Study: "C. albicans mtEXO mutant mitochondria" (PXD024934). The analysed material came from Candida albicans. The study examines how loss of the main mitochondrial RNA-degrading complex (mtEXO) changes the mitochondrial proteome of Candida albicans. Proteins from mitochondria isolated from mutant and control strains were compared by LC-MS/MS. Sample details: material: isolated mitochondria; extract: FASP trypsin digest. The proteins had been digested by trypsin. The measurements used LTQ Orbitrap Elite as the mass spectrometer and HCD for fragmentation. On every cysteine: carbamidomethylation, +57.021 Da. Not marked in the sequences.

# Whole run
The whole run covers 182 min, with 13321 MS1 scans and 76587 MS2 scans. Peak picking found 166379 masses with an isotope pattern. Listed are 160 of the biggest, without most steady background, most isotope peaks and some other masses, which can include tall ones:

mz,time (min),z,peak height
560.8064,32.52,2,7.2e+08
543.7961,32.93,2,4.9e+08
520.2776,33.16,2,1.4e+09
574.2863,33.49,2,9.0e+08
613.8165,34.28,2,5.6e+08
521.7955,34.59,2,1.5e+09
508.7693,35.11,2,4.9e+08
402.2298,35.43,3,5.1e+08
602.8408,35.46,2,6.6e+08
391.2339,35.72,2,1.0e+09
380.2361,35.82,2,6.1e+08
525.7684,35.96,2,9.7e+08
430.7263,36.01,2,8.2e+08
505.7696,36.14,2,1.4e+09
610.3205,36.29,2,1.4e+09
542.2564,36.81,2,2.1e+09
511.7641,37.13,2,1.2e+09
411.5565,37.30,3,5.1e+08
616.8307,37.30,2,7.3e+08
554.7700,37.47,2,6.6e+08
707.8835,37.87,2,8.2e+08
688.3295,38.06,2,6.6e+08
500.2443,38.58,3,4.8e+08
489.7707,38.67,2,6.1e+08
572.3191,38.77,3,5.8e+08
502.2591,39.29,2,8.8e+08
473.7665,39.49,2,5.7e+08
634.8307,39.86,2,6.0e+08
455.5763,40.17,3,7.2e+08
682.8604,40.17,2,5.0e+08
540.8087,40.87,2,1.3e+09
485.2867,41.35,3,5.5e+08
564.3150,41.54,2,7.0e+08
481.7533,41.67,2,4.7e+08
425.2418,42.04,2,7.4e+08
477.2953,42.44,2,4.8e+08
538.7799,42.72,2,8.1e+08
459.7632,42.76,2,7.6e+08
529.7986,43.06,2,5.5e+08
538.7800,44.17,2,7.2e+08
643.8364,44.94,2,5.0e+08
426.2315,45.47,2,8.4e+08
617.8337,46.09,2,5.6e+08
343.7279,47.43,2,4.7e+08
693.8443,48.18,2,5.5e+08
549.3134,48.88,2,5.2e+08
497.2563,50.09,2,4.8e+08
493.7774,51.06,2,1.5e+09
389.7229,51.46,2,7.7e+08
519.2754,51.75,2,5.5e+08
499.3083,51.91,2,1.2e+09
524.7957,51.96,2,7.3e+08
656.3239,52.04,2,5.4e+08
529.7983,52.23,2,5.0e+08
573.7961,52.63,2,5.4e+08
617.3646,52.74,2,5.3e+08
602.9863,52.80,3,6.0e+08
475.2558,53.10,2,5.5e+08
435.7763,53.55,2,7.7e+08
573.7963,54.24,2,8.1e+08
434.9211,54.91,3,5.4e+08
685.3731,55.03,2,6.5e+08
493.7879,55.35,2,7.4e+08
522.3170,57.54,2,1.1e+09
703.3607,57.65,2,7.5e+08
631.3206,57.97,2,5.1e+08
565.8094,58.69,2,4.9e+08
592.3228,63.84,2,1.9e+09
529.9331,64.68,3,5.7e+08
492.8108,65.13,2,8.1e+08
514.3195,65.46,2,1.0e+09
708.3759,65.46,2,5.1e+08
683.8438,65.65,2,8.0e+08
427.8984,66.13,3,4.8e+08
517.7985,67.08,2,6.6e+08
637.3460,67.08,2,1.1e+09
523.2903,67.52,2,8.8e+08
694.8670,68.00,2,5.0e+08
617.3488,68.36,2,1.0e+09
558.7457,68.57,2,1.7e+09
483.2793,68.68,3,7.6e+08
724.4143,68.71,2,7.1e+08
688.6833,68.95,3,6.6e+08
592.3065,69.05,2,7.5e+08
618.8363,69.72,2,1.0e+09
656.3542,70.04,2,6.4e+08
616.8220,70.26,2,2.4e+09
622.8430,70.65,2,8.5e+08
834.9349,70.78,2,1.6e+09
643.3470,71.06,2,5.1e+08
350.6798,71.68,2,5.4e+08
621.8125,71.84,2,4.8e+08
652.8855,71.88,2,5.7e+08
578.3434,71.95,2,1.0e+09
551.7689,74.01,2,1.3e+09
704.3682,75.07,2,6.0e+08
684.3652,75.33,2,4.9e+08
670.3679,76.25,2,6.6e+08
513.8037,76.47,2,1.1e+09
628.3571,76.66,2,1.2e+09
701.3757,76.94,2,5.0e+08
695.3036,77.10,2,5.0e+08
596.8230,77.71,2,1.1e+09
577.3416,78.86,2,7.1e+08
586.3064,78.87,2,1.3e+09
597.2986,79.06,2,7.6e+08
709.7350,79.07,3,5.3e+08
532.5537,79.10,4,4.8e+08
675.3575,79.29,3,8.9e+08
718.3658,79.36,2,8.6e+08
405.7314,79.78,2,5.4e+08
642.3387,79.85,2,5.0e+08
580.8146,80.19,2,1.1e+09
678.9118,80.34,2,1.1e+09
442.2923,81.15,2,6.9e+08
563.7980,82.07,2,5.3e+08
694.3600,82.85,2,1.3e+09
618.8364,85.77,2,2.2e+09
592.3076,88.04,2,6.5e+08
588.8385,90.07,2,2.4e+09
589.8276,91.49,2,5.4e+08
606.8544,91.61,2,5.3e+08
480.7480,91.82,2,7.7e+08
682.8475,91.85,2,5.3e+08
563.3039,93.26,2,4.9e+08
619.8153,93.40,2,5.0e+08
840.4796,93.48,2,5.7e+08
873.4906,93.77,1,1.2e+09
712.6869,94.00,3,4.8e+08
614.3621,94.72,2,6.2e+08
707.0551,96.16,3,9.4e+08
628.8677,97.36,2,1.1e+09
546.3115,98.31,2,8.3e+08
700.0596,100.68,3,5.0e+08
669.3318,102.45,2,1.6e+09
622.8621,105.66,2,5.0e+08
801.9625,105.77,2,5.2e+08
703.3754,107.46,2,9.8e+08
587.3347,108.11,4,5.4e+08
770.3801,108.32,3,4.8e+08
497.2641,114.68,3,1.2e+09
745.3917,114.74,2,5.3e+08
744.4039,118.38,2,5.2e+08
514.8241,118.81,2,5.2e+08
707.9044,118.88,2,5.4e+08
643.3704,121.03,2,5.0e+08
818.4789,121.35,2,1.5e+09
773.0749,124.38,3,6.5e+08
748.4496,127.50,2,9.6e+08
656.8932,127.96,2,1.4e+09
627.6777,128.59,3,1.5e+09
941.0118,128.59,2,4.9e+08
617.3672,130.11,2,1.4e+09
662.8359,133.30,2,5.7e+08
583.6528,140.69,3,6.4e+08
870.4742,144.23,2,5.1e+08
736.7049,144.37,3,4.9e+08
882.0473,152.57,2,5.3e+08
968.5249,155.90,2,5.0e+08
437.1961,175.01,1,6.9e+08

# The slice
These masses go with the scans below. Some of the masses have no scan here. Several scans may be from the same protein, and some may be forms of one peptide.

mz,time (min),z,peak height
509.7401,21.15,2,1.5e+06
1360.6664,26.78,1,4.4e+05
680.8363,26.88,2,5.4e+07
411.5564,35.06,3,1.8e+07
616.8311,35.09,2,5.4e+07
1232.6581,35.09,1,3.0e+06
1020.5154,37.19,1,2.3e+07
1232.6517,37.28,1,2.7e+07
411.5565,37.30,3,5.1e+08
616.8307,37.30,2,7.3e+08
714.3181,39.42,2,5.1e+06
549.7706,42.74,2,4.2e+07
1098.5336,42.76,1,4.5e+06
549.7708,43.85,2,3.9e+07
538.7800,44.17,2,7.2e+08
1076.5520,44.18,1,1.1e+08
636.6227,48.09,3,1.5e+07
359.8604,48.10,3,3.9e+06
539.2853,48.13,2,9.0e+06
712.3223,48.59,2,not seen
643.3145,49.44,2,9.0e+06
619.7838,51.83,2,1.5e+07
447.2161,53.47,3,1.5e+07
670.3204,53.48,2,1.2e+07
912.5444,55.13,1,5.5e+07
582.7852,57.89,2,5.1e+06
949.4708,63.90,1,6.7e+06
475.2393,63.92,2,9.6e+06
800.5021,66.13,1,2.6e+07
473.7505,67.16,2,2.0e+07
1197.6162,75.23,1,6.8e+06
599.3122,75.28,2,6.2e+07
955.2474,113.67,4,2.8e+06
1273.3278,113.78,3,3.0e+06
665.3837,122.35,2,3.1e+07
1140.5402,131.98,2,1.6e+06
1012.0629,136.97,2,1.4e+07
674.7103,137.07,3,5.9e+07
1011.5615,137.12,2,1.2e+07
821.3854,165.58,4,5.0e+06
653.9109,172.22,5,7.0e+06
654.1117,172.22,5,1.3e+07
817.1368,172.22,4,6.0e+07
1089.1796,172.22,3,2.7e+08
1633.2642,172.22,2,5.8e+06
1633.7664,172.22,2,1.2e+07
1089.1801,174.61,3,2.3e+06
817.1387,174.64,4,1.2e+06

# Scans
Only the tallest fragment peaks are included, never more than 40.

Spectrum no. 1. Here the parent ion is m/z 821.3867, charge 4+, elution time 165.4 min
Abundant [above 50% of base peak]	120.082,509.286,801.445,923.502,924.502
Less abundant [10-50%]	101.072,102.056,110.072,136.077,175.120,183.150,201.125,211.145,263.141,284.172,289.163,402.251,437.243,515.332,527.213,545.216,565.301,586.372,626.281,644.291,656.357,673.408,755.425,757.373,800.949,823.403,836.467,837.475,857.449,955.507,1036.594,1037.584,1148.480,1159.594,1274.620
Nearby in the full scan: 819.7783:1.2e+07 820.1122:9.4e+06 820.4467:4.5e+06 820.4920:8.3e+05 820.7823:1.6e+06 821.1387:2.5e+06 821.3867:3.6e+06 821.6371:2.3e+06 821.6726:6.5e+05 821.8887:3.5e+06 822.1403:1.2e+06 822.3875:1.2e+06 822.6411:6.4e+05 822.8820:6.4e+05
Peptide: LGLSGGGDM[Oxidation]AGSEIADFVENADGFAEVFPQHK selected as M+1
Probability: 85%
Peak labels: 101.072 is imm. Q, 102.056 is imm. E, 110.072 is imm. H, 120.082 is imm. F, 284.172 is y2, 509.286 is y4, 656.357 is y5, 755.425 is y6, 955.507 is y8, 1148.480 is b13, 1159.594 is y10, 1274.620 is y11

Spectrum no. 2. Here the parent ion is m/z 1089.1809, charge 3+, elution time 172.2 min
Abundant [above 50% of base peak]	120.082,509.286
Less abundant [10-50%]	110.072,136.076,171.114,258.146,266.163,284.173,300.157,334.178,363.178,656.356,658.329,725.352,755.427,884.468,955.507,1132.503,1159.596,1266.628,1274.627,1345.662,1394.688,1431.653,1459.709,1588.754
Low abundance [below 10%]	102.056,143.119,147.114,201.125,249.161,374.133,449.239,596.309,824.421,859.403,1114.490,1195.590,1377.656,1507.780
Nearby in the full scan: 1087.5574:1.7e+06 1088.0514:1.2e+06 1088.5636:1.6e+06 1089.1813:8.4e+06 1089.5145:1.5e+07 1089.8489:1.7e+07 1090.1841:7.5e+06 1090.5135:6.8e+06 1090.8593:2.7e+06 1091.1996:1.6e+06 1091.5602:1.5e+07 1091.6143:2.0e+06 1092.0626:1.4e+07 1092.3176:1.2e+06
Peptide: LGLSGGGDMAGSEIADFVENADGFAEVFPQHK
Probability: 99%
Peak labels: 102.056 is imm. E, 110.072 is imm. H, 120.082 is imm. F, 143.119 is a2, 147.114 is y1, 171.114 is b2, 201.125 is int LS, 258.146 is int GLS, 266.163 is y2-H2O, 284.173 is y2, 300.157 is int IAD, 363.178 is int PQH, 509.286 is y4, 656.356 is y5, 755.427 is y6, 859.403 is b10, 884.468 is y7, 955.507 is y8, 1114.490 is b13-H2O, 1132.503 is b13, 1159.596 is y10, 1274.627 is y11, 1345.662 is y12, 1431.653 is b16, 1459.709 is y13, 1588.754 is y14

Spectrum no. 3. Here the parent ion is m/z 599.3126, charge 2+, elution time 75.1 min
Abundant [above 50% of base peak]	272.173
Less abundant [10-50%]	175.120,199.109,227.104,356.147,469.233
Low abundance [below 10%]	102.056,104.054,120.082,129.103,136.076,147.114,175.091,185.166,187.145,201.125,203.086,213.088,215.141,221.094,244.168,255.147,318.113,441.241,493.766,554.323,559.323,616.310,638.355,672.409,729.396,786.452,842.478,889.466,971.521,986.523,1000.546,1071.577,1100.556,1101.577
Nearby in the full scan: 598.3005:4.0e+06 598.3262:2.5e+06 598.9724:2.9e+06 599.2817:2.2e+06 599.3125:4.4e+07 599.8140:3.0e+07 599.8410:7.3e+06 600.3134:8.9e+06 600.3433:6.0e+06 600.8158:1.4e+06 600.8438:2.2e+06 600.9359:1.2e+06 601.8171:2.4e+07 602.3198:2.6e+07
Peptide: PEELLQTDPR
Probability: 99%
Peak labels: 102.056 is imm. E, 175.120 is y1, 199.109 is a2, 213.088 is int DP, 227.104 is b2, 255.147 is y2-NH3, 272.173 is y2, 356.147 is b3, 469.233 is b4, 616.310 is y5, 729.396 is y6, 842.478 is y7, 971.521 is y8, 1100.556 is y9

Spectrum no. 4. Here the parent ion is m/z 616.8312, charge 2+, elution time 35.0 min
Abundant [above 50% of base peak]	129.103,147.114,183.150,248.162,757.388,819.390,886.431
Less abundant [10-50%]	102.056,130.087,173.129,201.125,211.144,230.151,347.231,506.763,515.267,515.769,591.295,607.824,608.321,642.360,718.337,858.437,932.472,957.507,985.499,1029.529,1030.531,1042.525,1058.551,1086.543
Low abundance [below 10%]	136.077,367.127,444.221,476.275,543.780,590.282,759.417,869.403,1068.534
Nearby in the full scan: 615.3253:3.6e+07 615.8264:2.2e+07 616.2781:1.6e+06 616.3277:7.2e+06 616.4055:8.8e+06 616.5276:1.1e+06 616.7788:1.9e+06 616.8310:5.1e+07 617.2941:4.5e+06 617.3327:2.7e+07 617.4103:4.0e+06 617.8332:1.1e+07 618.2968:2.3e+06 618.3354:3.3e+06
Peptide: RVGLTDDEVTK
Probability: 99%
Peak labels: 102.056 is imm. E, 129.103 is y1-H2O, 130.087 is y1-NH3, 147.114 is y1, 173.129 is int VT-CO, 201.125 is int VT, 230.151 is y2-H2O, 248.162 is y2, 347.231 is y3, 476.275 is y4, 543.780 is b10++, 607.824 is parent-H2O++, 608.321 is parent-NH3++, 642.360 is b6, 757.388 is b7, 858.437 is a8, 869.403 is b8-NH3, 886.431 is b8, 957.507 is a9, 985.499 is b9, 1058.551 is y10-H2O, 1068.534 is b10-H2O, 1086.543 is b10

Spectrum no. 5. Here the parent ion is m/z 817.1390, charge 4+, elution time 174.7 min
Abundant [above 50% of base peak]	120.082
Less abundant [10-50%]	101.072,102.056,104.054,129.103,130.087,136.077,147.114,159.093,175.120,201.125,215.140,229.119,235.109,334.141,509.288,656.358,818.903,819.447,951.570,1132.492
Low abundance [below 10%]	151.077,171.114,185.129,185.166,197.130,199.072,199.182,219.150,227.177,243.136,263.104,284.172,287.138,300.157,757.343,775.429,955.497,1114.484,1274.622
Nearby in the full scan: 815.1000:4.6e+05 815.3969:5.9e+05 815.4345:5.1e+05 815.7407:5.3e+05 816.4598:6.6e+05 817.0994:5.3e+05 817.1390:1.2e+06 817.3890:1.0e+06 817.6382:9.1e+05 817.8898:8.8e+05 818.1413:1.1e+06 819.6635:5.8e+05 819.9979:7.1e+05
The same neutral mass as scan 2, at another charge, but 2 min later. The peaks in common include scan 2's b2, b13, y1, y2, y4, y5, y8 and y11.
Peptide: LGLSGGGDMAGSEIADFVENADGFAEVFPQHK
Probability: 90%
Peak labels: 101.072 is imm. Q, 102.056 is imm. E, 104.054 is imm. M, 120.082 is imm. F, 129.103 is y1-H2O, 130.087 is y1-NH3, 147.114 is y1, 171.114 is b2, 185.129 is int IA, 201.125 is int LS, 215.140 is int EI-CO, 229.119 is int VE, 235.109 is int DF-CO, 243.136 is int EI, 263.104 is int DF, 284.172 is y2, 300.157 is int IAD, 334.141 is int ADF, 509.288 is y4, 656.358 is y5, 955.497 is y8, 1114.484 is b13-H2O, 1132.492 is b13, 1274.622 is y11

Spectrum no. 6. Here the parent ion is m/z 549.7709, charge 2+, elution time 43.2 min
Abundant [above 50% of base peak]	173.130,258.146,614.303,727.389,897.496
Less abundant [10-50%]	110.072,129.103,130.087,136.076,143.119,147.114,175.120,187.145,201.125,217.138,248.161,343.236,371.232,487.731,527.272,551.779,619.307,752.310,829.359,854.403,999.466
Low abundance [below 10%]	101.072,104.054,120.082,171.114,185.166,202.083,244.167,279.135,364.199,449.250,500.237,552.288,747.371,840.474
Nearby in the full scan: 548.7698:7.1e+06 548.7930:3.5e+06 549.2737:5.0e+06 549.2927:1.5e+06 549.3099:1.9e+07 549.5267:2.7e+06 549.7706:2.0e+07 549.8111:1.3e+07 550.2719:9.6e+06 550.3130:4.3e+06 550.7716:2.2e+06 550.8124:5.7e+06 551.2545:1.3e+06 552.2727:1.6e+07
Compared with scan 4, the neutral mass is about 134.12 Da lighter. The peaks in common include scan 4's y1 and y2. Moved by the same mass: scan 4's b8 to 752.310 (b7 here).
Peptide: VGLTDDEVTK with a sodium ion in place of a proton (+21.982 Da) (unlocalised)
Probability: 90%
Peak labels: 129.103 is a2, 130.087 is y1-NH3, 147.114 is y1, 248.161 is y2, 343.236 is a4, 371.232 is b4, 500.237 is y9++, 752.310 is b7, 829.359 is y7, 999.466 is y9

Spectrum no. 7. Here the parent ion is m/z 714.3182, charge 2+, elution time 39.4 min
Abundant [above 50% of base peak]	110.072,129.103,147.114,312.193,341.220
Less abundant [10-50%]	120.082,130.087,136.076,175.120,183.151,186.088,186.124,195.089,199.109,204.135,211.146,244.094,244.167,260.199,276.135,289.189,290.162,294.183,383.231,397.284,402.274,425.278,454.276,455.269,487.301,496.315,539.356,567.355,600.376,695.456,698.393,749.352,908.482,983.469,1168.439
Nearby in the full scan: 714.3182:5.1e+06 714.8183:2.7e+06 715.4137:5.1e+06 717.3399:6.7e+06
Peptide: GDANSPHMDNEIK
Probability: 85%
Peak labels: 110.072 is imm. H, 129.103 is y1-H2O, 130.087 is y1-NH3, 147.114 is y1, 244.094 is b3, 260.199 is y2, 749.352 is y6, 983.469 is y8, 1168.439 is b11

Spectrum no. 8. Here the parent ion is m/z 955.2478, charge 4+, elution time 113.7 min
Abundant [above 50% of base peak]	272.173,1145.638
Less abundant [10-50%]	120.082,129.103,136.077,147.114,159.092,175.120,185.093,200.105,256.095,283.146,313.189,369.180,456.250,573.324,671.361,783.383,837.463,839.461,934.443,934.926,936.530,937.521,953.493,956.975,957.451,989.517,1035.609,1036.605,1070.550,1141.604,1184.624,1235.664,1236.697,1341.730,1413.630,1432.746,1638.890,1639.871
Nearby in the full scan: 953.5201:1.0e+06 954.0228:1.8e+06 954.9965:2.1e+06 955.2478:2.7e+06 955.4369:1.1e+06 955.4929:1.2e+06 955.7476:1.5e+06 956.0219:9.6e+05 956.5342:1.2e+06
Peptide: SPISSAAATTTTASTTSTTTTASLNFAKPPSYTLAQLR selected as M+1
Probability: 50%
Alternatives: SPISSAAATTTTASTTSTTTTASLN[Deamidated]FAKPPSYTLAQLR (confidence 10%)
Peak labels (first sequence): 120.082 is imm. F, 136.077 is imm. Y, 175.120 is y1, 185.093 is b2, 573.324 is y10++, 1145.638 is y10

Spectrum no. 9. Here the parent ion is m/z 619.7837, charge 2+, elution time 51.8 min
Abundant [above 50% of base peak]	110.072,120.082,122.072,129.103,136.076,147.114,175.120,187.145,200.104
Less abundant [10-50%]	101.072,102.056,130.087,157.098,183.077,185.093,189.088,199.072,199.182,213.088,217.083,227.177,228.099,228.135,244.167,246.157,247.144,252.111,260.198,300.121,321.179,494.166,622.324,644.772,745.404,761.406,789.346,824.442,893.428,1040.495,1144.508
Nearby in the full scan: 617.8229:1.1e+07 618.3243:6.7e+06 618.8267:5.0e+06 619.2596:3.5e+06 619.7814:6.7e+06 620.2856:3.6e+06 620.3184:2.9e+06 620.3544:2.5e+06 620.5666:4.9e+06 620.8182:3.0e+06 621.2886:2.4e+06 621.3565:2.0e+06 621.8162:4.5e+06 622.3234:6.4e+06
Peptide: EESENLFNEK
Probability: 55%
Peak labels: 102.056 is a1, 120.082 is imm. F, 129.103 is y1-H2O, 130.087 is y1-NH3, 147.114 is y1, 893.428 is y7

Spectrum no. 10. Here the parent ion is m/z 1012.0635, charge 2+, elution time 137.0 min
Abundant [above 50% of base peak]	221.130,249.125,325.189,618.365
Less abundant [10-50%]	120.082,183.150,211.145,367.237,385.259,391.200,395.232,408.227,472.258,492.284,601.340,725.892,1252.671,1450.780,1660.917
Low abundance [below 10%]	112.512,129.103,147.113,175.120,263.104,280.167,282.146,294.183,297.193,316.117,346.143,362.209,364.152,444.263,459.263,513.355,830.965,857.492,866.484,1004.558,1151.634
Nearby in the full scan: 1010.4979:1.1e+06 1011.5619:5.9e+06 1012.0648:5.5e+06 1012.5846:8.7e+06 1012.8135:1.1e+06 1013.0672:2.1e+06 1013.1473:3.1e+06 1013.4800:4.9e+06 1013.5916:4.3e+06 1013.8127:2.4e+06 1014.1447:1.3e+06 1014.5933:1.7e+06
Peptide: TFIPLPTTFFNTEKPIR selected as M+1
Probability: 99%
Peak labels: 120.082 is imm. F, 175.120 is y1, 183.150 is int IP-CO, 211.145 is int IP, 221.130 is a2, 249.125 is b2, 362.209 is b3, 385.259 is y3, 459.263 is b4, 513.355 is y4, 725.892 is y12++, 830.965 is y14++, 857.492 is y7, 1004.558 is y8, 1151.634 is y9, 1252.671 is y10, 1450.780 is y12, 1660.917 is y14

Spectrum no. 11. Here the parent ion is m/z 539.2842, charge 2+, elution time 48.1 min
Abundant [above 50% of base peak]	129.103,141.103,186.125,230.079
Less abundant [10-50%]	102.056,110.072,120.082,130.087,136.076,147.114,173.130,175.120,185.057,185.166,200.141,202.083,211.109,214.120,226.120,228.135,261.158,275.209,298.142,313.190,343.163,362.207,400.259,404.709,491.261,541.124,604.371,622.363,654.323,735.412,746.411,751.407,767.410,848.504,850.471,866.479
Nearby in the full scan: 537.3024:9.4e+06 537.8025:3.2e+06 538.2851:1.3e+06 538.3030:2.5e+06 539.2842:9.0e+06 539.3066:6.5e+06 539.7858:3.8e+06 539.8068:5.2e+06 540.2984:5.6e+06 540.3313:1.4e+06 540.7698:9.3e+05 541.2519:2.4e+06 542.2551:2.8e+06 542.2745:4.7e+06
Peptide: DNLMESIKK
Probability: 90%
Peak labels: 102.056 is imm. E, 129.103 is y1-H2O, 130.087 is y1-NH3, 147.114 is y1, 202.083 is a2, 230.079 is b2, 275.209 is y2, 343.163 is b3, 604.371 is y5, 735.412 is y6, 848.504 is y7

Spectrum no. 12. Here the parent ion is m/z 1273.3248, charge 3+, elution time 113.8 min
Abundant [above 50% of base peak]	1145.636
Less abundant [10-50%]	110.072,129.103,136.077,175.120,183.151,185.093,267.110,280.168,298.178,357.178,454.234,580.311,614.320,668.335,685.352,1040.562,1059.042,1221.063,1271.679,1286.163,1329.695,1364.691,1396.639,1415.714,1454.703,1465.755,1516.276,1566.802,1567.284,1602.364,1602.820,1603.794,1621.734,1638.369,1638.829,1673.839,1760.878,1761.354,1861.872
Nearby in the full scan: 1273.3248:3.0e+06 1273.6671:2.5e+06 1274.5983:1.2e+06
Peptide: SPISSAAATTTTASTTSTTTTASLN[Deamidated]FAKPPSYTLAQLR
Probability: 70%
Peak labels: 136.077 is imm. Y, 175.120 is y1, 185.093 is b2, 280.168 is b3-H2O, 298.178 is b3, 454.234 is b5-H2O, 614.320 is b7, 685.352 is b8, 1040.562 is y19++, 1145.636 is y10, 1286.163 is y24++, 1329.695 is y25++, 1415.714 is y27++, 1567.284 is y30++, 1602.820 is y31++, 1673.839 is y33++, 1760.878 is y35++

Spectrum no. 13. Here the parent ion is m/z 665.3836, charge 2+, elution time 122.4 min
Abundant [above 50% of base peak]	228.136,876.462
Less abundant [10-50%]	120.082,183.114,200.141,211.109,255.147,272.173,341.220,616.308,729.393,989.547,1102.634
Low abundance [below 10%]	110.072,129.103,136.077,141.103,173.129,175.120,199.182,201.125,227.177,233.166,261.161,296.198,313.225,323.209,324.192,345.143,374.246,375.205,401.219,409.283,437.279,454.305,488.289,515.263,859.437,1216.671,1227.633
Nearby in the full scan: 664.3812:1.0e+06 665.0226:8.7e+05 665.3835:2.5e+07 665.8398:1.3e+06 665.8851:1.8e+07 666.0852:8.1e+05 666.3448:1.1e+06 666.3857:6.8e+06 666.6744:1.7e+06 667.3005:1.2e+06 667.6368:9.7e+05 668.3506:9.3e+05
Peptide: LNLLFITNEPR
Probability: 99%
Peak labels: 120.082 is imm. F, 175.120 is y1, 199.182 is int LL-CO, 200.141 is a2, 211.109 is b2-NH3, 227.177 is int LL, 228.136 is b2, 233.166 is int LF-CO, 255.147 is y2-NH3, 261.161 is int LF, 272.173 is y2, 313.225 is a3, 323.209 is b3-H2O, 324.192 is b3-NH3, 341.220 is b3, 345.143 is int TNE, 374.246 is int LLF, 401.219 is y3, 437.279 is b4-NH3, 454.305 is b4, 488.289 is int NLLF, 515.263 is y4, 616.308 is y5, 729.393 is y6, 859.437 is y7-NH3, 876.462 is y7, 989.547 is y8, 1102.634 is y9, 1216.671 is y10

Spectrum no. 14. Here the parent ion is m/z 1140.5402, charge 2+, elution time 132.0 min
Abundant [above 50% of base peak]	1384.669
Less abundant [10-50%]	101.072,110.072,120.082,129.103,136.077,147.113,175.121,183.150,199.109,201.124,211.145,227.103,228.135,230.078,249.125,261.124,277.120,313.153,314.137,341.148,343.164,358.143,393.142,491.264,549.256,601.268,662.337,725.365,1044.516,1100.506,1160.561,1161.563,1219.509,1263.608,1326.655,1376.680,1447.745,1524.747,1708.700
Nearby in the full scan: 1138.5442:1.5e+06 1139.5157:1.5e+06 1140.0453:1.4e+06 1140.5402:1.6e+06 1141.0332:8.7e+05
Peptide: EFLNDYIPENPGDIITEDGK selected as M+1
Probability: 65%
Alternatives: EFLN[Deamidated]DYIPENPGDIITEDGK (confidence 20%)
Peak labels (first sequence): 120.082 is imm. F, 129.103 is y1-H2O, 136.077 is imm. Y, 147.113 is y1, 249.125 is a2, 277.120 is b2, 341.148 is int PEN, 343.164 is int LND, 393.142 is int NDY, 549.256 is y5, 601.268 is b5-H2O, 662.337 is y6, 1044.516 is y10, 1384.669 is y13

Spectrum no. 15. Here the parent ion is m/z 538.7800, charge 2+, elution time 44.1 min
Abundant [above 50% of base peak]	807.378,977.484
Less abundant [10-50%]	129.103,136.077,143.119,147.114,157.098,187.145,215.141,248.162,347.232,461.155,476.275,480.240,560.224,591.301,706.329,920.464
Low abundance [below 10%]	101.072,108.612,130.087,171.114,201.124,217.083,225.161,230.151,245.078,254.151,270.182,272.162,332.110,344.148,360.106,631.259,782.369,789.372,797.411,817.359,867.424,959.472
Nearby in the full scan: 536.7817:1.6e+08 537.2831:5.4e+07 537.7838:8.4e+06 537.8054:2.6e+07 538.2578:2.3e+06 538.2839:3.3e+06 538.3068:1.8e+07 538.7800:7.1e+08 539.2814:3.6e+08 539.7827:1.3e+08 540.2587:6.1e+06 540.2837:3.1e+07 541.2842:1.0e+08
Relative to scan 6, the neutral mass is about 21.98 Da lighter. The peaks in common include that scan's y1 and y2. Moved by the same mass: that scan's y7 to 807.378, y9 to 977.484.
Peptide: VGLTDDEVTK
Probability: 99%
Peak labels: 129.103 is a2, 130.087 is y1-NH3, 143.119 is int GL-CO, 147.114 is y1, 157.098 is b2, 171.114 is int GL, 187.145 is int LT-CO, 201.124 is int VT, 215.141 is int LT, 217.083 is int TD, 230.151 is y2-H2O, 245.078 is int DE, 248.162 is y2, 254.151 is int GLT-H2O, 270.182 is b3, 272.162 is int GLT, 332.110 is int TDD, 344.148 is int DEV, 347.232 is y3, 360.106 is int DDE, 461.155 is int TDDE, 476.275 is y4, 480.240 is y9-H2O++, 591.301 is y5, 706.329 is y6, 789.372 is y7-H2O, 807.378 is y7, 920.464 is y8, 959.472 is y9-H2O, 977.484 is y9

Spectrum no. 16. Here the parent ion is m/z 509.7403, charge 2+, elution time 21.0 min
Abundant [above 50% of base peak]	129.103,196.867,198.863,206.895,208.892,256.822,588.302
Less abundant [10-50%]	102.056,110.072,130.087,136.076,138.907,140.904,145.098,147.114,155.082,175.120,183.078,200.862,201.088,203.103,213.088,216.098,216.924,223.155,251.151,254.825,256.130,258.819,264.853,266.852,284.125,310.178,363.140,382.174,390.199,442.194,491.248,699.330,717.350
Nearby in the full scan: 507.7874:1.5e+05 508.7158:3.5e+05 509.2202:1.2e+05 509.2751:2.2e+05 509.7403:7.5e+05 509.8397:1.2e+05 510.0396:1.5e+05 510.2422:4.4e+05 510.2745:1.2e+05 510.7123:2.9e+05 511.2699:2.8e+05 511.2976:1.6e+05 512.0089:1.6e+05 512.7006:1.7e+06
Peptide: [Acetyl]-SATEPTNEK
Probability: 99%
Peak labels: 102.056 is a1, 129.103 is y1-H2O, 130.087 is y1-NH3, 147.114 is y1, 183.078 is b2-H2O, 201.088 is b2, 284.125 is b3-H2O, 390.199 is y3, 442.194 is int EPTN, 491.248 is y4, 588.302 is y5, 699.330 is y6-H2O, 717.350 is y6

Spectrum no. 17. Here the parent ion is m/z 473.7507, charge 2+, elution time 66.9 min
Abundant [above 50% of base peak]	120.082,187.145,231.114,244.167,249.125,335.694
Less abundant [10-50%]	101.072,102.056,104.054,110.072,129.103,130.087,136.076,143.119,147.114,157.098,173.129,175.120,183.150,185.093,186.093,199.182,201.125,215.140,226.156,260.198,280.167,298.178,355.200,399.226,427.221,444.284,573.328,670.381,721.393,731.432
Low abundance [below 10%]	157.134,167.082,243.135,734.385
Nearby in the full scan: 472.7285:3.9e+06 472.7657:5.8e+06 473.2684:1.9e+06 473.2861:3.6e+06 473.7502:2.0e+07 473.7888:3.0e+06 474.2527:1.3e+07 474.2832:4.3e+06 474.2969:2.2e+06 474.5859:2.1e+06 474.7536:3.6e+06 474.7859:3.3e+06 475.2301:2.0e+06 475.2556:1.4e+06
Peptide: EFPSLEPK
Probability: 98%
Peak labels: 102.056 is a1, 120.082 is imm. F, 129.103 is y1-H2O, 130.087 is y1-NH3, 147.114 is y1, 157.098 is int PS-CO, 167.082 is int PS-H2O, 173.129 is int SL-CO, 185.093 is int PS, 201.125 is int SL, 215.140 is int LE-CO, 226.156 is y2-H2O, 243.135 is int LE, 244.167 is y2, 249.125 is a2, 280.167 is int PSL-H2O, 298.178 is int PSL, 335.694 is y6++, 355.200 is y3-H2O, 427.221 is int PSLE, 573.328 is y5, 670.381 is y6

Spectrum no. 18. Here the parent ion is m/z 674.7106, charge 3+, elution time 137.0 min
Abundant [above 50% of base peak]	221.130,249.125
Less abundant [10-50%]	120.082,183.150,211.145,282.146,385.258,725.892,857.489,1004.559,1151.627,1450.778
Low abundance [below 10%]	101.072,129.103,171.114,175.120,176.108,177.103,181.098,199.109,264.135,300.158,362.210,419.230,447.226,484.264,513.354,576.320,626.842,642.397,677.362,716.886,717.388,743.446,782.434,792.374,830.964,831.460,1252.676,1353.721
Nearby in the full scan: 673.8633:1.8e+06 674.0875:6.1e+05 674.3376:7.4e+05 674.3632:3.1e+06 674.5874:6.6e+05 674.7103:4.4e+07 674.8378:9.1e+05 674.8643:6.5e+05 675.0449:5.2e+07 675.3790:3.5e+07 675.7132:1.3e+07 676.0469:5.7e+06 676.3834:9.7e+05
Peptide: TFIPLPTTFFNTEKPIR
Probability: 99%
Peak labels: 120.082 is imm. F, 171.114 is int PT-CO, 175.120 is y1, 181.098 is int PT-H2O, 183.150 is int IP-CO, 199.109 is int PT, 211.145 is int IP, 221.130 is a2, 249.125 is b2, 282.146 is int PTT-H2O, 300.158 is int PTT, 362.210 is b3, 385.258 is y3, 447.226 is int PTTF, 513.354 is y4, 576.320 is y9++, 626.842 is y10++, 642.397 is y5, 677.362 is y11++, 716.886 is y12-H2O++, 717.388 is y12-H2O++ M+1, 725.892 is y12++, 743.446 is y6, 782.434 is y13++, 830.964 is y14++, 831.460 is y14++ M+1, 857.489 is y7, 1004.559 is y8, 1151.627 is y9, 1252.676 is y10, 1353.721 is y11, 1450.778 is y12

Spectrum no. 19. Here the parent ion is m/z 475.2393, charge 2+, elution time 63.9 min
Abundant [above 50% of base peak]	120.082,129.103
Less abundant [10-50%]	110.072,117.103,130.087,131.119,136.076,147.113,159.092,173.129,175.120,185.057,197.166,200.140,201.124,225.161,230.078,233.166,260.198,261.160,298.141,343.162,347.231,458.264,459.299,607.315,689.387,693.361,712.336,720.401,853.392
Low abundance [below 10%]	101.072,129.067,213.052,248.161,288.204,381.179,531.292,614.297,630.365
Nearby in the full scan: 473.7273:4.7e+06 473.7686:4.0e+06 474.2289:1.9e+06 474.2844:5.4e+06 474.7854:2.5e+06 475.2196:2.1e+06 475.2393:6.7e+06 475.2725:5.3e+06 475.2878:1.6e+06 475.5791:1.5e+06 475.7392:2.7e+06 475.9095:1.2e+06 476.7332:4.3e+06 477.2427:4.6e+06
Relative to scan 11, this peptide measures about 128.09 Da lighter. Recurring here: that scan's b2, b3 and y1. Moved by the same mass: scan 11's y6 to 607.315 (y5 here), y7 to 720.401 (y6 here).
Peptide: DNLMESIK
Probability: 99%
Peak labels: 129.103 is y1-H2O, 130.087 is y1-NH3, 147.113 is y1, 213.052 is b2-NH3, 230.078 is b2, 260.198 is y2, 343.162 is b3, 347.231 is y3, 458.264 is y4-H2O, 607.315 is y5, 720.401 is y6

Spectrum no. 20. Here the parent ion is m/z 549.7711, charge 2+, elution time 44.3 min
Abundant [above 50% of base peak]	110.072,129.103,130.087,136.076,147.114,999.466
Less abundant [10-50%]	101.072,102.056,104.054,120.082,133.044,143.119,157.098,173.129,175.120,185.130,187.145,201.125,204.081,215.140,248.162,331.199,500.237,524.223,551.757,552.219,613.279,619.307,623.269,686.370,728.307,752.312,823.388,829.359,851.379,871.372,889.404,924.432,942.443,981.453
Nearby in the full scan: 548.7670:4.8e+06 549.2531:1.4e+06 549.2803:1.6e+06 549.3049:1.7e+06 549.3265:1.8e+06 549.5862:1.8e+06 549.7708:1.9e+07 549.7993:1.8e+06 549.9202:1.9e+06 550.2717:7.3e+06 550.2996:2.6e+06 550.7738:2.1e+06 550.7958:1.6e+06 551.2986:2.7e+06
Same precursor as scan 6. A modification may sit on another residue here, which would move the fragments between the two sites. The peaks in common include scan 6's b7, y1, y2, y7, y9 and y9++.
Peptide: VGLTDDEVTK, carrying a sodium ion in place of a proton (+21.982 Da) at an undetermined site
Probability: 90%
Peak labels: 102.056 is imm. E, 129.103 is a2, 130.087 is y1-NH3, 147.114 is y1, 157.098 is b2, 173.129 is int VT-CO, 187.145 is int LT-CO, 201.125 is int VT, 215.140 is int LT, 248.162 is y2, 500.237 is y9++, 613.279 is y5, 623.269 is b6, 728.307 is y6, 752.312 is b7, 823.388 is a8, 829.359 is y7, 851.379 is b8, 924.432 is y8-H2O, 942.443 is y8, 981.453 is y9-H2O, 999.466 is y9

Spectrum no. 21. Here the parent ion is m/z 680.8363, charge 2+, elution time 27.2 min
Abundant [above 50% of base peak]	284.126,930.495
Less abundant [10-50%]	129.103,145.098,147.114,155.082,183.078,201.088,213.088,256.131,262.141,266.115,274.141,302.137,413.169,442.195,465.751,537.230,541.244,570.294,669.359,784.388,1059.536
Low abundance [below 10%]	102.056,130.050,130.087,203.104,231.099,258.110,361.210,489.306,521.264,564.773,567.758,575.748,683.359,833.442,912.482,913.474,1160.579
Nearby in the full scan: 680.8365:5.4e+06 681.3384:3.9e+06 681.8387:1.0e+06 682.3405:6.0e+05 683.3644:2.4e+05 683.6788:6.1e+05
Against scan 16, this peptide measures about 342.19 Da heavier. Recurring here: that scan's b2 and y1. Shifted by that mass: scan 16's y4 to 833.442 (y7 here), y5 to 930.495 (y8 here), y6 to 1059.536 (y9 here).
Peptide: [Acetyl]-SATEPTNEKVDK
Probability: 99%
Peak labels: 102.056 is a1, 129.103 is y1-H2O, 130.050 is b1, 130.087 is y1-NH3, 147.114 is y1, 183.078 is b2-H2O, 201.088 is b2, 203.104 is int TE-CO, 213.088 is int TE-H2O, 231.099 is int TE, 262.141 is y2, 274.141 is a3, 284.126 is b3-H2O, 302.137 is b3, 361.210 is y3, 413.169 is b4-H2O, 442.195 is int EPTN, 465.751 is y8++, 489.306 is y4, 521.264 is y9-H2O++, 570.294 is int PTNEK, 669.359 is int PTNEKV, 833.442 is y7, 912.482 is y8-H2O, 913.474 is y8-NH3, 930.495 is y8, 1059.536 is y9, 1160.579 is y10

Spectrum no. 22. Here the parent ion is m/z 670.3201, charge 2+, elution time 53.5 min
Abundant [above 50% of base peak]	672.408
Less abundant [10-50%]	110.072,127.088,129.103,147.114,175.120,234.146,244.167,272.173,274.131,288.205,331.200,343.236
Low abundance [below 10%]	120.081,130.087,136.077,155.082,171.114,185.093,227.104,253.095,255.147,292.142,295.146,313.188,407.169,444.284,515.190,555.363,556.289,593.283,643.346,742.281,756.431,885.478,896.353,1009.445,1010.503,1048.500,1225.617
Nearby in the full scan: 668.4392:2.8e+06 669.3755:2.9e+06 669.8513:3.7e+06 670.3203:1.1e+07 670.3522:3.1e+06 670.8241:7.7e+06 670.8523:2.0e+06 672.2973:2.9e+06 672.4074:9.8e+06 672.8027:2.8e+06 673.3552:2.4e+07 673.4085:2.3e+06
Peptide: GPHDWSTDLPSK
Probability: 99%
Peak labels: 110.072 is imm. H, 127.088 is a2, 129.103 is y1-H2O, 130.087 is y1-NH3, 147.114 is y1, 155.082 is b2, 234.146 is y2, 274.131 is b3-H2O, 292.142 is b3, 313.188 is y3-H2O, 331.200 is y3, 407.169 is b4, 444.284 is y4, 593.283 is y10++, 896.353 is b8, 1009.445 is b9, 1048.500 is y9
Probably co-isolated: IGGPEELNGEPVK/2 at m/z 669.85, with 171.114 is b2, 343.236 is y3, 643.346 is y6, 756.431 is y7, 885.478 is y8, 1225.617 is y12

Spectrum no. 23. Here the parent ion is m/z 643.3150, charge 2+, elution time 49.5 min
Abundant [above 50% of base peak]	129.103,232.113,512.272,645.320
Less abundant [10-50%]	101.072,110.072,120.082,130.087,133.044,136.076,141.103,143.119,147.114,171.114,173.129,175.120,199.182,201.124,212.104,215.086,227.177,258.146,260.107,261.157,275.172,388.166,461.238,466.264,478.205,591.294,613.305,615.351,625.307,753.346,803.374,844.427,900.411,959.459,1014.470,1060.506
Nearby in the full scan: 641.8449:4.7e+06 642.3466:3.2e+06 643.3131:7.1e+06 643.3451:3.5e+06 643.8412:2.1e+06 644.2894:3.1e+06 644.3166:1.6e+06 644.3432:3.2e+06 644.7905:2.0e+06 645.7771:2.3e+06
Peptide: GLTPNPDIGCNK
Probability: 99%
Peak labels: 129.103 is y1-H2O, 130.087 is y1-NH3, 133.044 is imm. C(cam), 143.119 is a2, 147.114 is y1, 171.114 is b2, 261.157 is y2, 478.205 is y4, 591.294 is y5, 803.374 is y7, 1014.470 is y9

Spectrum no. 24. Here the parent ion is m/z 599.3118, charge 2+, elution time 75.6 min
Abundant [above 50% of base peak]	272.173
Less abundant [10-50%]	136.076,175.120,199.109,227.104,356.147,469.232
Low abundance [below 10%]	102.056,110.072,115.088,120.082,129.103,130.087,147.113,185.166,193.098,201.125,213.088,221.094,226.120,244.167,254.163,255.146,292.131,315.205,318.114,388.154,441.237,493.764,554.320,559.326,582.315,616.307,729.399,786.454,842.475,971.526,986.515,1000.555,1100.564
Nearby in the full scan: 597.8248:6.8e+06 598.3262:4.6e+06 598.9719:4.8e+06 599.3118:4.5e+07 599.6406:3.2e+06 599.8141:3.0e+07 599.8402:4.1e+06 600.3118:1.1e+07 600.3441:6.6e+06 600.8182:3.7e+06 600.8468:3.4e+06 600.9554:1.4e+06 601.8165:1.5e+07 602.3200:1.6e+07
Same precursor as scan 3. Recurring here: scan 3's b4, y1, y2, y5, y6, y7, y8 and y9.
Peptide: PEELLQTDPR
Probability: 99%
Peak labels: 102.056 is imm. E, 175.120 is y1, 199.109 is a2, 213.088 is int DP, 227.104 is b2, 254.163 is y2-H2O, 255.146 is y2-NH3, 272.173 is y2, 356.147 is b3, 441.237 is a4, 469.232 is b4, 554.320 is a5, 582.315 is b5, 616.307 is y5, 729.399 is y6, 842.475 is y7, 971.526 is y8, 1100.564 is y9

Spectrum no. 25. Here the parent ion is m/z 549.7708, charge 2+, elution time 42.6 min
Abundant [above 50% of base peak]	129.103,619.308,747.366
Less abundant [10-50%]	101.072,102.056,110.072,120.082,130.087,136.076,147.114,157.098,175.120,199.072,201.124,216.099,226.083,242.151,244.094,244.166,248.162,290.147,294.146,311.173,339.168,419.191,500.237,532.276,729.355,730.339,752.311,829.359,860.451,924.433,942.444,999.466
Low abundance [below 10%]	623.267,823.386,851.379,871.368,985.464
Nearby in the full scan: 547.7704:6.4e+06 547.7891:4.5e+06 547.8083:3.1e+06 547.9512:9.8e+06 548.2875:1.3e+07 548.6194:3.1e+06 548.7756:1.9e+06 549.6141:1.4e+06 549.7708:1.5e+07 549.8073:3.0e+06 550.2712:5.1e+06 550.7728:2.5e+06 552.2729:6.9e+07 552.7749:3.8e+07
The same precursor as scan 6. A modification may sit on another residue here, which would move the fragments between the two sites. Shared peaks include that scan's b7, y1, y2, y7, y9 and y9++.
Peptide: VGLTDDEVTK plus a sodium ion in place of a proton (+21.982 Da), site not determined
Probability: 90%
Peak labels: 102.056 is imm. E, 129.103 is a2, 130.087 is y1-NH3, 147.114 is y1, 157.098 is b2, 248.162 is y2, 500.237 is y9++, 623.267 is b6, 752.311 is b7, 823.386 is a8, 829.359 is y7, 851.379 is b8, 924.433 is y8-H2O, 942.444 is y8, 999.466 is y9

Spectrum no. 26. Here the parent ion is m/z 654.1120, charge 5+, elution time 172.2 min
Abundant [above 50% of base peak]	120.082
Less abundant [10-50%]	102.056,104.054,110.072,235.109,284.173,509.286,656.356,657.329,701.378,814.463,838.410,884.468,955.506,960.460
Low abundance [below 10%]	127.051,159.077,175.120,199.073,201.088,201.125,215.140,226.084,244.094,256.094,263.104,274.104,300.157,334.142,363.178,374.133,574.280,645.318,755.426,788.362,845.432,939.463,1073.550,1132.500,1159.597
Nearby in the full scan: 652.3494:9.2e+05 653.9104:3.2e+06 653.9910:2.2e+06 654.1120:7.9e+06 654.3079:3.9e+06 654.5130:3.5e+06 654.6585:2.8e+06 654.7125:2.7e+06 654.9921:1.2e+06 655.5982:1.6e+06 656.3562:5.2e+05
Peptide: LGLSGGGDMAGSEIADFVENADGFAEVFPQHK selected as M+1
Probability: 85%
Peak labels: 102.056 is imm. E, 104.054 is imm. M, 110.072 is imm. H, 120.082 is imm. F, 201.088 is int AE, 201.125 is int LS, 226.084 is int EN-H2O, 235.109 is int DF-CO, 244.094 is int EN, 256.094 is int GSE-H2O, 263.104 is int DF, 274.104 is int GSE, 284.173 is y2, 300.157 is int IAD, 334.142 is int ADF, 363.178 is int PQH, 509.286 is y4, 656.356 is y5, 657.329 is b8, 755.426 is y6, 788.362 is b9, 884.468 is y7, 955.506 is y8, 1132.500 is b13, 1159.597 is y10

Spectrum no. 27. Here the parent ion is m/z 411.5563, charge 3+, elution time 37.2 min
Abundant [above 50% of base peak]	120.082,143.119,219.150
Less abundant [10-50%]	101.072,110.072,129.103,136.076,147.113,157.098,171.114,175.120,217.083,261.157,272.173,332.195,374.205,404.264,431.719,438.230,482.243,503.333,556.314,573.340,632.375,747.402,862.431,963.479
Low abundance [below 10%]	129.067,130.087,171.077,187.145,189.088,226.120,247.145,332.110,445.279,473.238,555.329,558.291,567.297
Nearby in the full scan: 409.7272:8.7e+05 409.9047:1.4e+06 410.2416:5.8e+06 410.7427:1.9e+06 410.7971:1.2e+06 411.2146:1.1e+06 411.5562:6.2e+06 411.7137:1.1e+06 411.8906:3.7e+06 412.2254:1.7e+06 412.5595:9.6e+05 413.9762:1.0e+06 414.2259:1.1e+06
Relative to scan 15, the neutral mass is about 156.10 Da heavier. The peaks in common include scan 15's b2. Shifted by that mass: scan 15's y2 to 404.264 (y3 here), y3 to 503.333 (y4 here), y4 to 632.375 (y5 here), y5 to 747.402 (y6 here), y6 to 862.431 (y7 here).
Peptide: VGLTDDEVTKR
Probability: 99%
Peak labels: 129.103 is a2, 143.119 is int GL-CO, 157.098 is b2, 171.114 is int GL, 175.120 is y1, 189.088 is int TD-CO, 217.083 is int TD, 332.110 is int TDD, 374.205 is y6++, 404.264 is y3, 431.719 is y7++, 473.238 is y8-H2O++, 482.243 is y8++, 503.333 is y4, 558.291 is y10-H2O++, 567.297 is y10++, 632.375 is y5, 747.402 is y6, 862.431 is y7, 963.479 is y8

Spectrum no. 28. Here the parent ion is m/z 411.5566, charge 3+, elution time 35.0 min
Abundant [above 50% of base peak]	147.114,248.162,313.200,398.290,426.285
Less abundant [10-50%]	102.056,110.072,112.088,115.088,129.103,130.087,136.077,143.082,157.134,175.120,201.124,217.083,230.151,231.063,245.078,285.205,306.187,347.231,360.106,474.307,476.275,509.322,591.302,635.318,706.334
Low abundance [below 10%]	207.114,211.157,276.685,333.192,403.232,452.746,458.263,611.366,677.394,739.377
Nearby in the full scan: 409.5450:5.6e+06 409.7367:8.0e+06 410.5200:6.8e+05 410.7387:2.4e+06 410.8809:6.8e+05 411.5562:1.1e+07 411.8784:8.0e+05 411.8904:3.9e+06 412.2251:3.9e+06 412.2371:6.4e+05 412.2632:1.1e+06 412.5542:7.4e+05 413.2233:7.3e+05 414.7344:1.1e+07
The same neutral mass as scan 4, at another charge and at about the same time. Recurring here: that scan's y1, y2, y3 and y4.
Peptide: RVGLTDDEVTK
Probability: 99%
Peak labels: 102.056 is imm. E, 112.088 is imm. R-NH3, 129.103 is y1-H2O, 130.087 is y1-NH3, 147.114 is y1, 201.124 is int VT, 217.083 is int TD, 230.151 is y2-H2O, 231.063 is int DD, 245.078 is int DE, 248.162 is y2, 285.205 is a3, 313.200 is b3, 347.231 is y3, 360.106 is int DDE, 398.290 is a4, 426.285 is b4, 458.263 is y4-H2O, 476.275 is y4, 509.322 is b5-H2O, 591.302 is y5, 706.334 is y6, 739.377 is b7-H2O

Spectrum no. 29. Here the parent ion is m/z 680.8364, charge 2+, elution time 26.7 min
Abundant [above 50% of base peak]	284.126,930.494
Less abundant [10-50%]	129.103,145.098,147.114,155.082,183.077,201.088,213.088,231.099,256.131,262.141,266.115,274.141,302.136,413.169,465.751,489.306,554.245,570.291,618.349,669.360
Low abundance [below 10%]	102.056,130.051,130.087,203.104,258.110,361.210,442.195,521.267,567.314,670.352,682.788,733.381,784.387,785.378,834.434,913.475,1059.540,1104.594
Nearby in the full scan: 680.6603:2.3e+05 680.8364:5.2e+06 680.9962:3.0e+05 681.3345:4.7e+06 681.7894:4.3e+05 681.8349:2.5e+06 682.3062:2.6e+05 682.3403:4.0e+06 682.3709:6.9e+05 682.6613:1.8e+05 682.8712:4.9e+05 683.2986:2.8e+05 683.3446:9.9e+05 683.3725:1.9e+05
The same precursor as scan 21. Recurring here: that scan's b3, y1, y2, y3, y4, y8, y8++ and y9.
Peptide: [Acetyl]-SATEPTNEKVDK
Probability: 99%
Peak labels: 102.056 is a1, 129.103 is y1-H2O, 130.051 is b1, 130.087 is y1-NH3, 147.114 is y1, 183.077 is b2-H2O, 201.088 is b2, 203.104 is int TE-CO, 213.088 is int TE-H2O, 231.099 is int TE, 262.141 is y2, 274.141 is a3, 284.126 is b3-H2O, 302.136 is b3, 361.210 is y3, 413.169 is b4-H2O, 442.195 is int EPTN, 465.751 is y8++, 489.306 is y4, 521.267 is y9-H2O++, 570.291 is int PTNEK, 618.349 is y5, 669.360 is int PTNEKV, 913.475 is y8-NH3, 930.494 is y8, 1059.540 is y9

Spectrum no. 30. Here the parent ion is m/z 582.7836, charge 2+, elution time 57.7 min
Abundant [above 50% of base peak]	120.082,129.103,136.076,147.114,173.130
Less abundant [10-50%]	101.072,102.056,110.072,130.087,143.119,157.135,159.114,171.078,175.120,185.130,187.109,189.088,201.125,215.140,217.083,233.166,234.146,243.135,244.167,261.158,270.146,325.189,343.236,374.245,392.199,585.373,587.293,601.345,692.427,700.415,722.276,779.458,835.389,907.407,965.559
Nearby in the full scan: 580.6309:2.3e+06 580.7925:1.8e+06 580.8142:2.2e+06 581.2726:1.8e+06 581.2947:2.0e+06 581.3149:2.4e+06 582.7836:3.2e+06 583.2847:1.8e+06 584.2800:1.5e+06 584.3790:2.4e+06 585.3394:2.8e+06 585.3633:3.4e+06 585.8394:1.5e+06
Peptide: TDLNDTLMNK
Probability: 99%
Peak labels: 129.103 is y1-H2O, 130.087 is y1-NH3, 147.114 is y1, 189.088 is a2, 217.083 is b2, 261.158 is y2, 392.199 is y3

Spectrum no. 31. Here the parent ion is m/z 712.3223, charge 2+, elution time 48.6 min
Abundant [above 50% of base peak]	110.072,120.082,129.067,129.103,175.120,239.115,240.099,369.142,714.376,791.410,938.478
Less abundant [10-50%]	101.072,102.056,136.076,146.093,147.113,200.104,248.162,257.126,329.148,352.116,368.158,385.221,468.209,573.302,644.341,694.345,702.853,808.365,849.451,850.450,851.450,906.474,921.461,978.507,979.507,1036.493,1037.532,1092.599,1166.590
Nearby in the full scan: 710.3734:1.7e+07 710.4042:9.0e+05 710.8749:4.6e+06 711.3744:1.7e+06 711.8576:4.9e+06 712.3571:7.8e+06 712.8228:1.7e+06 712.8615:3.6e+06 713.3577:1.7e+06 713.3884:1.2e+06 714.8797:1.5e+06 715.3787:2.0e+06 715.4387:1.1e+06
Peptide: VCQDLGISSCER
Probability: 90%
Peak labels: 101.072 is imm. Q, 102.056 is imm. E, 175.120 is y1, 808.365 is y7, 921.461 is y8, 1036.493 is y9

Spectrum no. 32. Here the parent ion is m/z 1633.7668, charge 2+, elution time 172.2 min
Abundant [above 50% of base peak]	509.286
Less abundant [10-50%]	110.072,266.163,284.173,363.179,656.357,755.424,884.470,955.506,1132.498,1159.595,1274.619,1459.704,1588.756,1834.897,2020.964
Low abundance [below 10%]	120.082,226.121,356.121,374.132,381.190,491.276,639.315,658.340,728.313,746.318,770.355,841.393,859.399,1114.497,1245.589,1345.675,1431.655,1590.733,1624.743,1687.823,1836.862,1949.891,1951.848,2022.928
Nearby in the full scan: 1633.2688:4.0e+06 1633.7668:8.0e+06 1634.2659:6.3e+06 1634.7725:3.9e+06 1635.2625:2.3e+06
Peptide: LGLSGGGDMAGSEIADFVENADGFAEVFPQHK selected as M+1
Probability: 99%
Peak labels: 110.072 is imm. H, 120.082 is imm. F, 226.121 is int PQ, 266.163 is y2-H2O, 284.173 is y2, 363.179 is int PQH, 491.276 is y4-H2O, 509.286 is y4, 639.315 is b8-H2O, 656.357 is y5, 755.424 is y6, 770.355 is b9-H2O, 841.393 is b10-H2O, 859.399 is b10, 884.470 is y7, 955.506 is y8, 1114.497 is b13-H2O, 1132.498 is b13, 1159.595 is y10, 1245.589 is b14, 1274.619 is y11, 1345.675 is y12, 1431.655 is b16, 1459.704 is y13, 1588.756 is y14, 1624.743 is parent-NH3++, 1687.823 is y15, 1834.897 is y16, 1949.891 is y17, 2020.964 is y18

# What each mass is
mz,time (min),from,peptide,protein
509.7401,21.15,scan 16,[Acetyl]-SATEPTNEK,PMA1
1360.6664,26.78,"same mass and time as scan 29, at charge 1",[Acetyl]-SATEPTNEKVDK,PMA1
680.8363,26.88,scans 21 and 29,[Acetyl]-SATEPTNEKVDK,PMA1
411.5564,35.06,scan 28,RVGLTDDEVTK,PMA1
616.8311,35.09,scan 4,RVGLTDDEVTK,PMA1
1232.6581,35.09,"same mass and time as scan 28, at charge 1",RVGLTDDEVTK,PMA1
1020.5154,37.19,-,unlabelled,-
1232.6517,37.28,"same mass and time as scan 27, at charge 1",VGLTDDEVTKR,PMA1
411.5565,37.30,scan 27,VGLTDDEVTKR,PMA1
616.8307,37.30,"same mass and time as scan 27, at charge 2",VGLTDDEVTKR,PMA1
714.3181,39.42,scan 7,GDANSPHMDNEIK,YML6
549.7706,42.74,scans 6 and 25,VGLTDDEVTK with a sodium ion in place of a proton (+21.982 Da) (unlocalised),PMA1
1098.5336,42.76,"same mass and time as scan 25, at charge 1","VGLTDDEVTK and a sodium ion in place of a proton (+21.982 Da), position not fixed by the fragments",PMA1
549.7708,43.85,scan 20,VGLTDDEVTK with a sodium ion in place of a proton (+21.982 Da); the site is not settled,PMA1
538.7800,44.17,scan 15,VGLTDDEVTK,PMA1
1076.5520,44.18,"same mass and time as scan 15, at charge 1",VGLTDDEVTK,PMA1
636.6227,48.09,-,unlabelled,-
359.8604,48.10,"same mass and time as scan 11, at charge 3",DNLMESIKK,YML6
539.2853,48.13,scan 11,DNLMESIKK,YML6
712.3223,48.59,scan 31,VCQDLGISSCER,tRNA-5-taurinomethyluridine 2-sulfurtransferase (A0A1D8PFW8)
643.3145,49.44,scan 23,GLTPNPDIGCNK,tRNA-5-taurinomethyluridine 2-sulfurtransferase (A0A1D8PFW8)
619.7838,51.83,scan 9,EESENLFNEK (uncertain),"GIR2, if the peptide is right"
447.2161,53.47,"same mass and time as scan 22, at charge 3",GPHDWSTDLPSK,YML6
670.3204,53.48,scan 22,GPHDWSTDLPSK,YML6
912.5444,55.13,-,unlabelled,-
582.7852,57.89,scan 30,TDLNDTLMNK,GIR2
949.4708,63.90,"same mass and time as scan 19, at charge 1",DNLMESIK,YML6
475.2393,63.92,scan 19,DNLMESIK,YML6
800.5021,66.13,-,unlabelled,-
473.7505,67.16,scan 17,EFPSLEPK,YML6
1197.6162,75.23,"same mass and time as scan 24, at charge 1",PEELLQTDPR,PMA1
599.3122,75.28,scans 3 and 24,PEELLQTDPR,PMA1
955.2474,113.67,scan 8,SPISSAAATTTTASTTSTTTTASLNFAKPPSYTLAQLR selected as M+1 (only a guess),"YML6, if the peptide is right"
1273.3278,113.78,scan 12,SPISSAAATTTTASTTSTTTTASLN[Deamidated]FAKPPSYTLAQLR (uncertain),"YML6, if the peptide is right"
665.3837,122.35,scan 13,LNLLFITNEPR,YML6
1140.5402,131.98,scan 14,EFLNDYIPENPGDIITEDGK selected as M+1 (uncertain),tRNA-5-taurinomethyluridine 2-sulfurtransferase (A0A1D8PFW8)
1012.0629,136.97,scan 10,TFIPLPTTFFNTEKPIR selected as M+1,YML6
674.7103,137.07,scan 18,TFIPLPTTFFNTEKPIR,YML6
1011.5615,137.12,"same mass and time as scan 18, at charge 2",TFIPLPTTFFNTEKPIR,YML6
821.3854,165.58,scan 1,LGLSGGGDM[Oxidation]AGSEIADFVENADGFAEVFPQHK selected as M+1,a variant or close relative of PMA1
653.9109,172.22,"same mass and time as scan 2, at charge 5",LGLSGGGDMAGSEIADFVENADGFAEVFPQHK,a variant or close relative of PMA1
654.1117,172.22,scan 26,LGLSGGGDMAGSEIADFVENADGFAEVFPQHK selected as M+1,a variant or close relative of PMA1
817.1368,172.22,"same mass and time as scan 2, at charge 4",LGLSGGGDMAGSEIADFVENADGFAEVFPQHK,a variant or close relative of PMA1
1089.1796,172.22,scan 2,LGLSGGGDMAGSEIADFVENADGFAEVFPQHK,a variant or close relative of PMA1
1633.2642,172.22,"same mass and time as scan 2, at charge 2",LGLSGGGDMAGSEIADFVENADGFAEVFPQHK,a variant or close relative of PMA1
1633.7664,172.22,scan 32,LGLSGGGDMAGSEIADFVENADGFAEVFPQHK selected as M+1,a variant or close relative of PMA1
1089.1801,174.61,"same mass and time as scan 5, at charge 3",LGLSGGGDMAGSEIADFVENADGFAEVFPQHK,a variant or close relative of PMA1
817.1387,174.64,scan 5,LGLSGGGDMAGSEIADFVENADGFAEVFPQHK,a variant or close relative of PMA1

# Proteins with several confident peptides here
- Scans 1, 2, 3, 4, 5, 6, 15, 16, 20, 21, 24, 25, 26, 27, 28, 29 and 32: 7 peptides of Plasma membrane ATPase 1 (PMA1, P28877) or of its close relatives.
- Scans 7, 10, 11, 13, 17, 18, 19 and 22: 7 peptides of Large ribosomal subunit protein uL4m (YML6, A0A1D8PQQ9). These scans cover residues 51-75, 122-134, 140-151 and 199-218 of its 278 residues. Scans 8 and 12 may belong here too.
- Scans 14, 23 and 31: 3 peptides of tRNA-5-taurinomethyluridine 2-sulfurtransferase (CAALFM_C114330WA, A0A1D8PFW8). These scans cover residues 109-120, 142-153 and 266-285 of its 423 residues.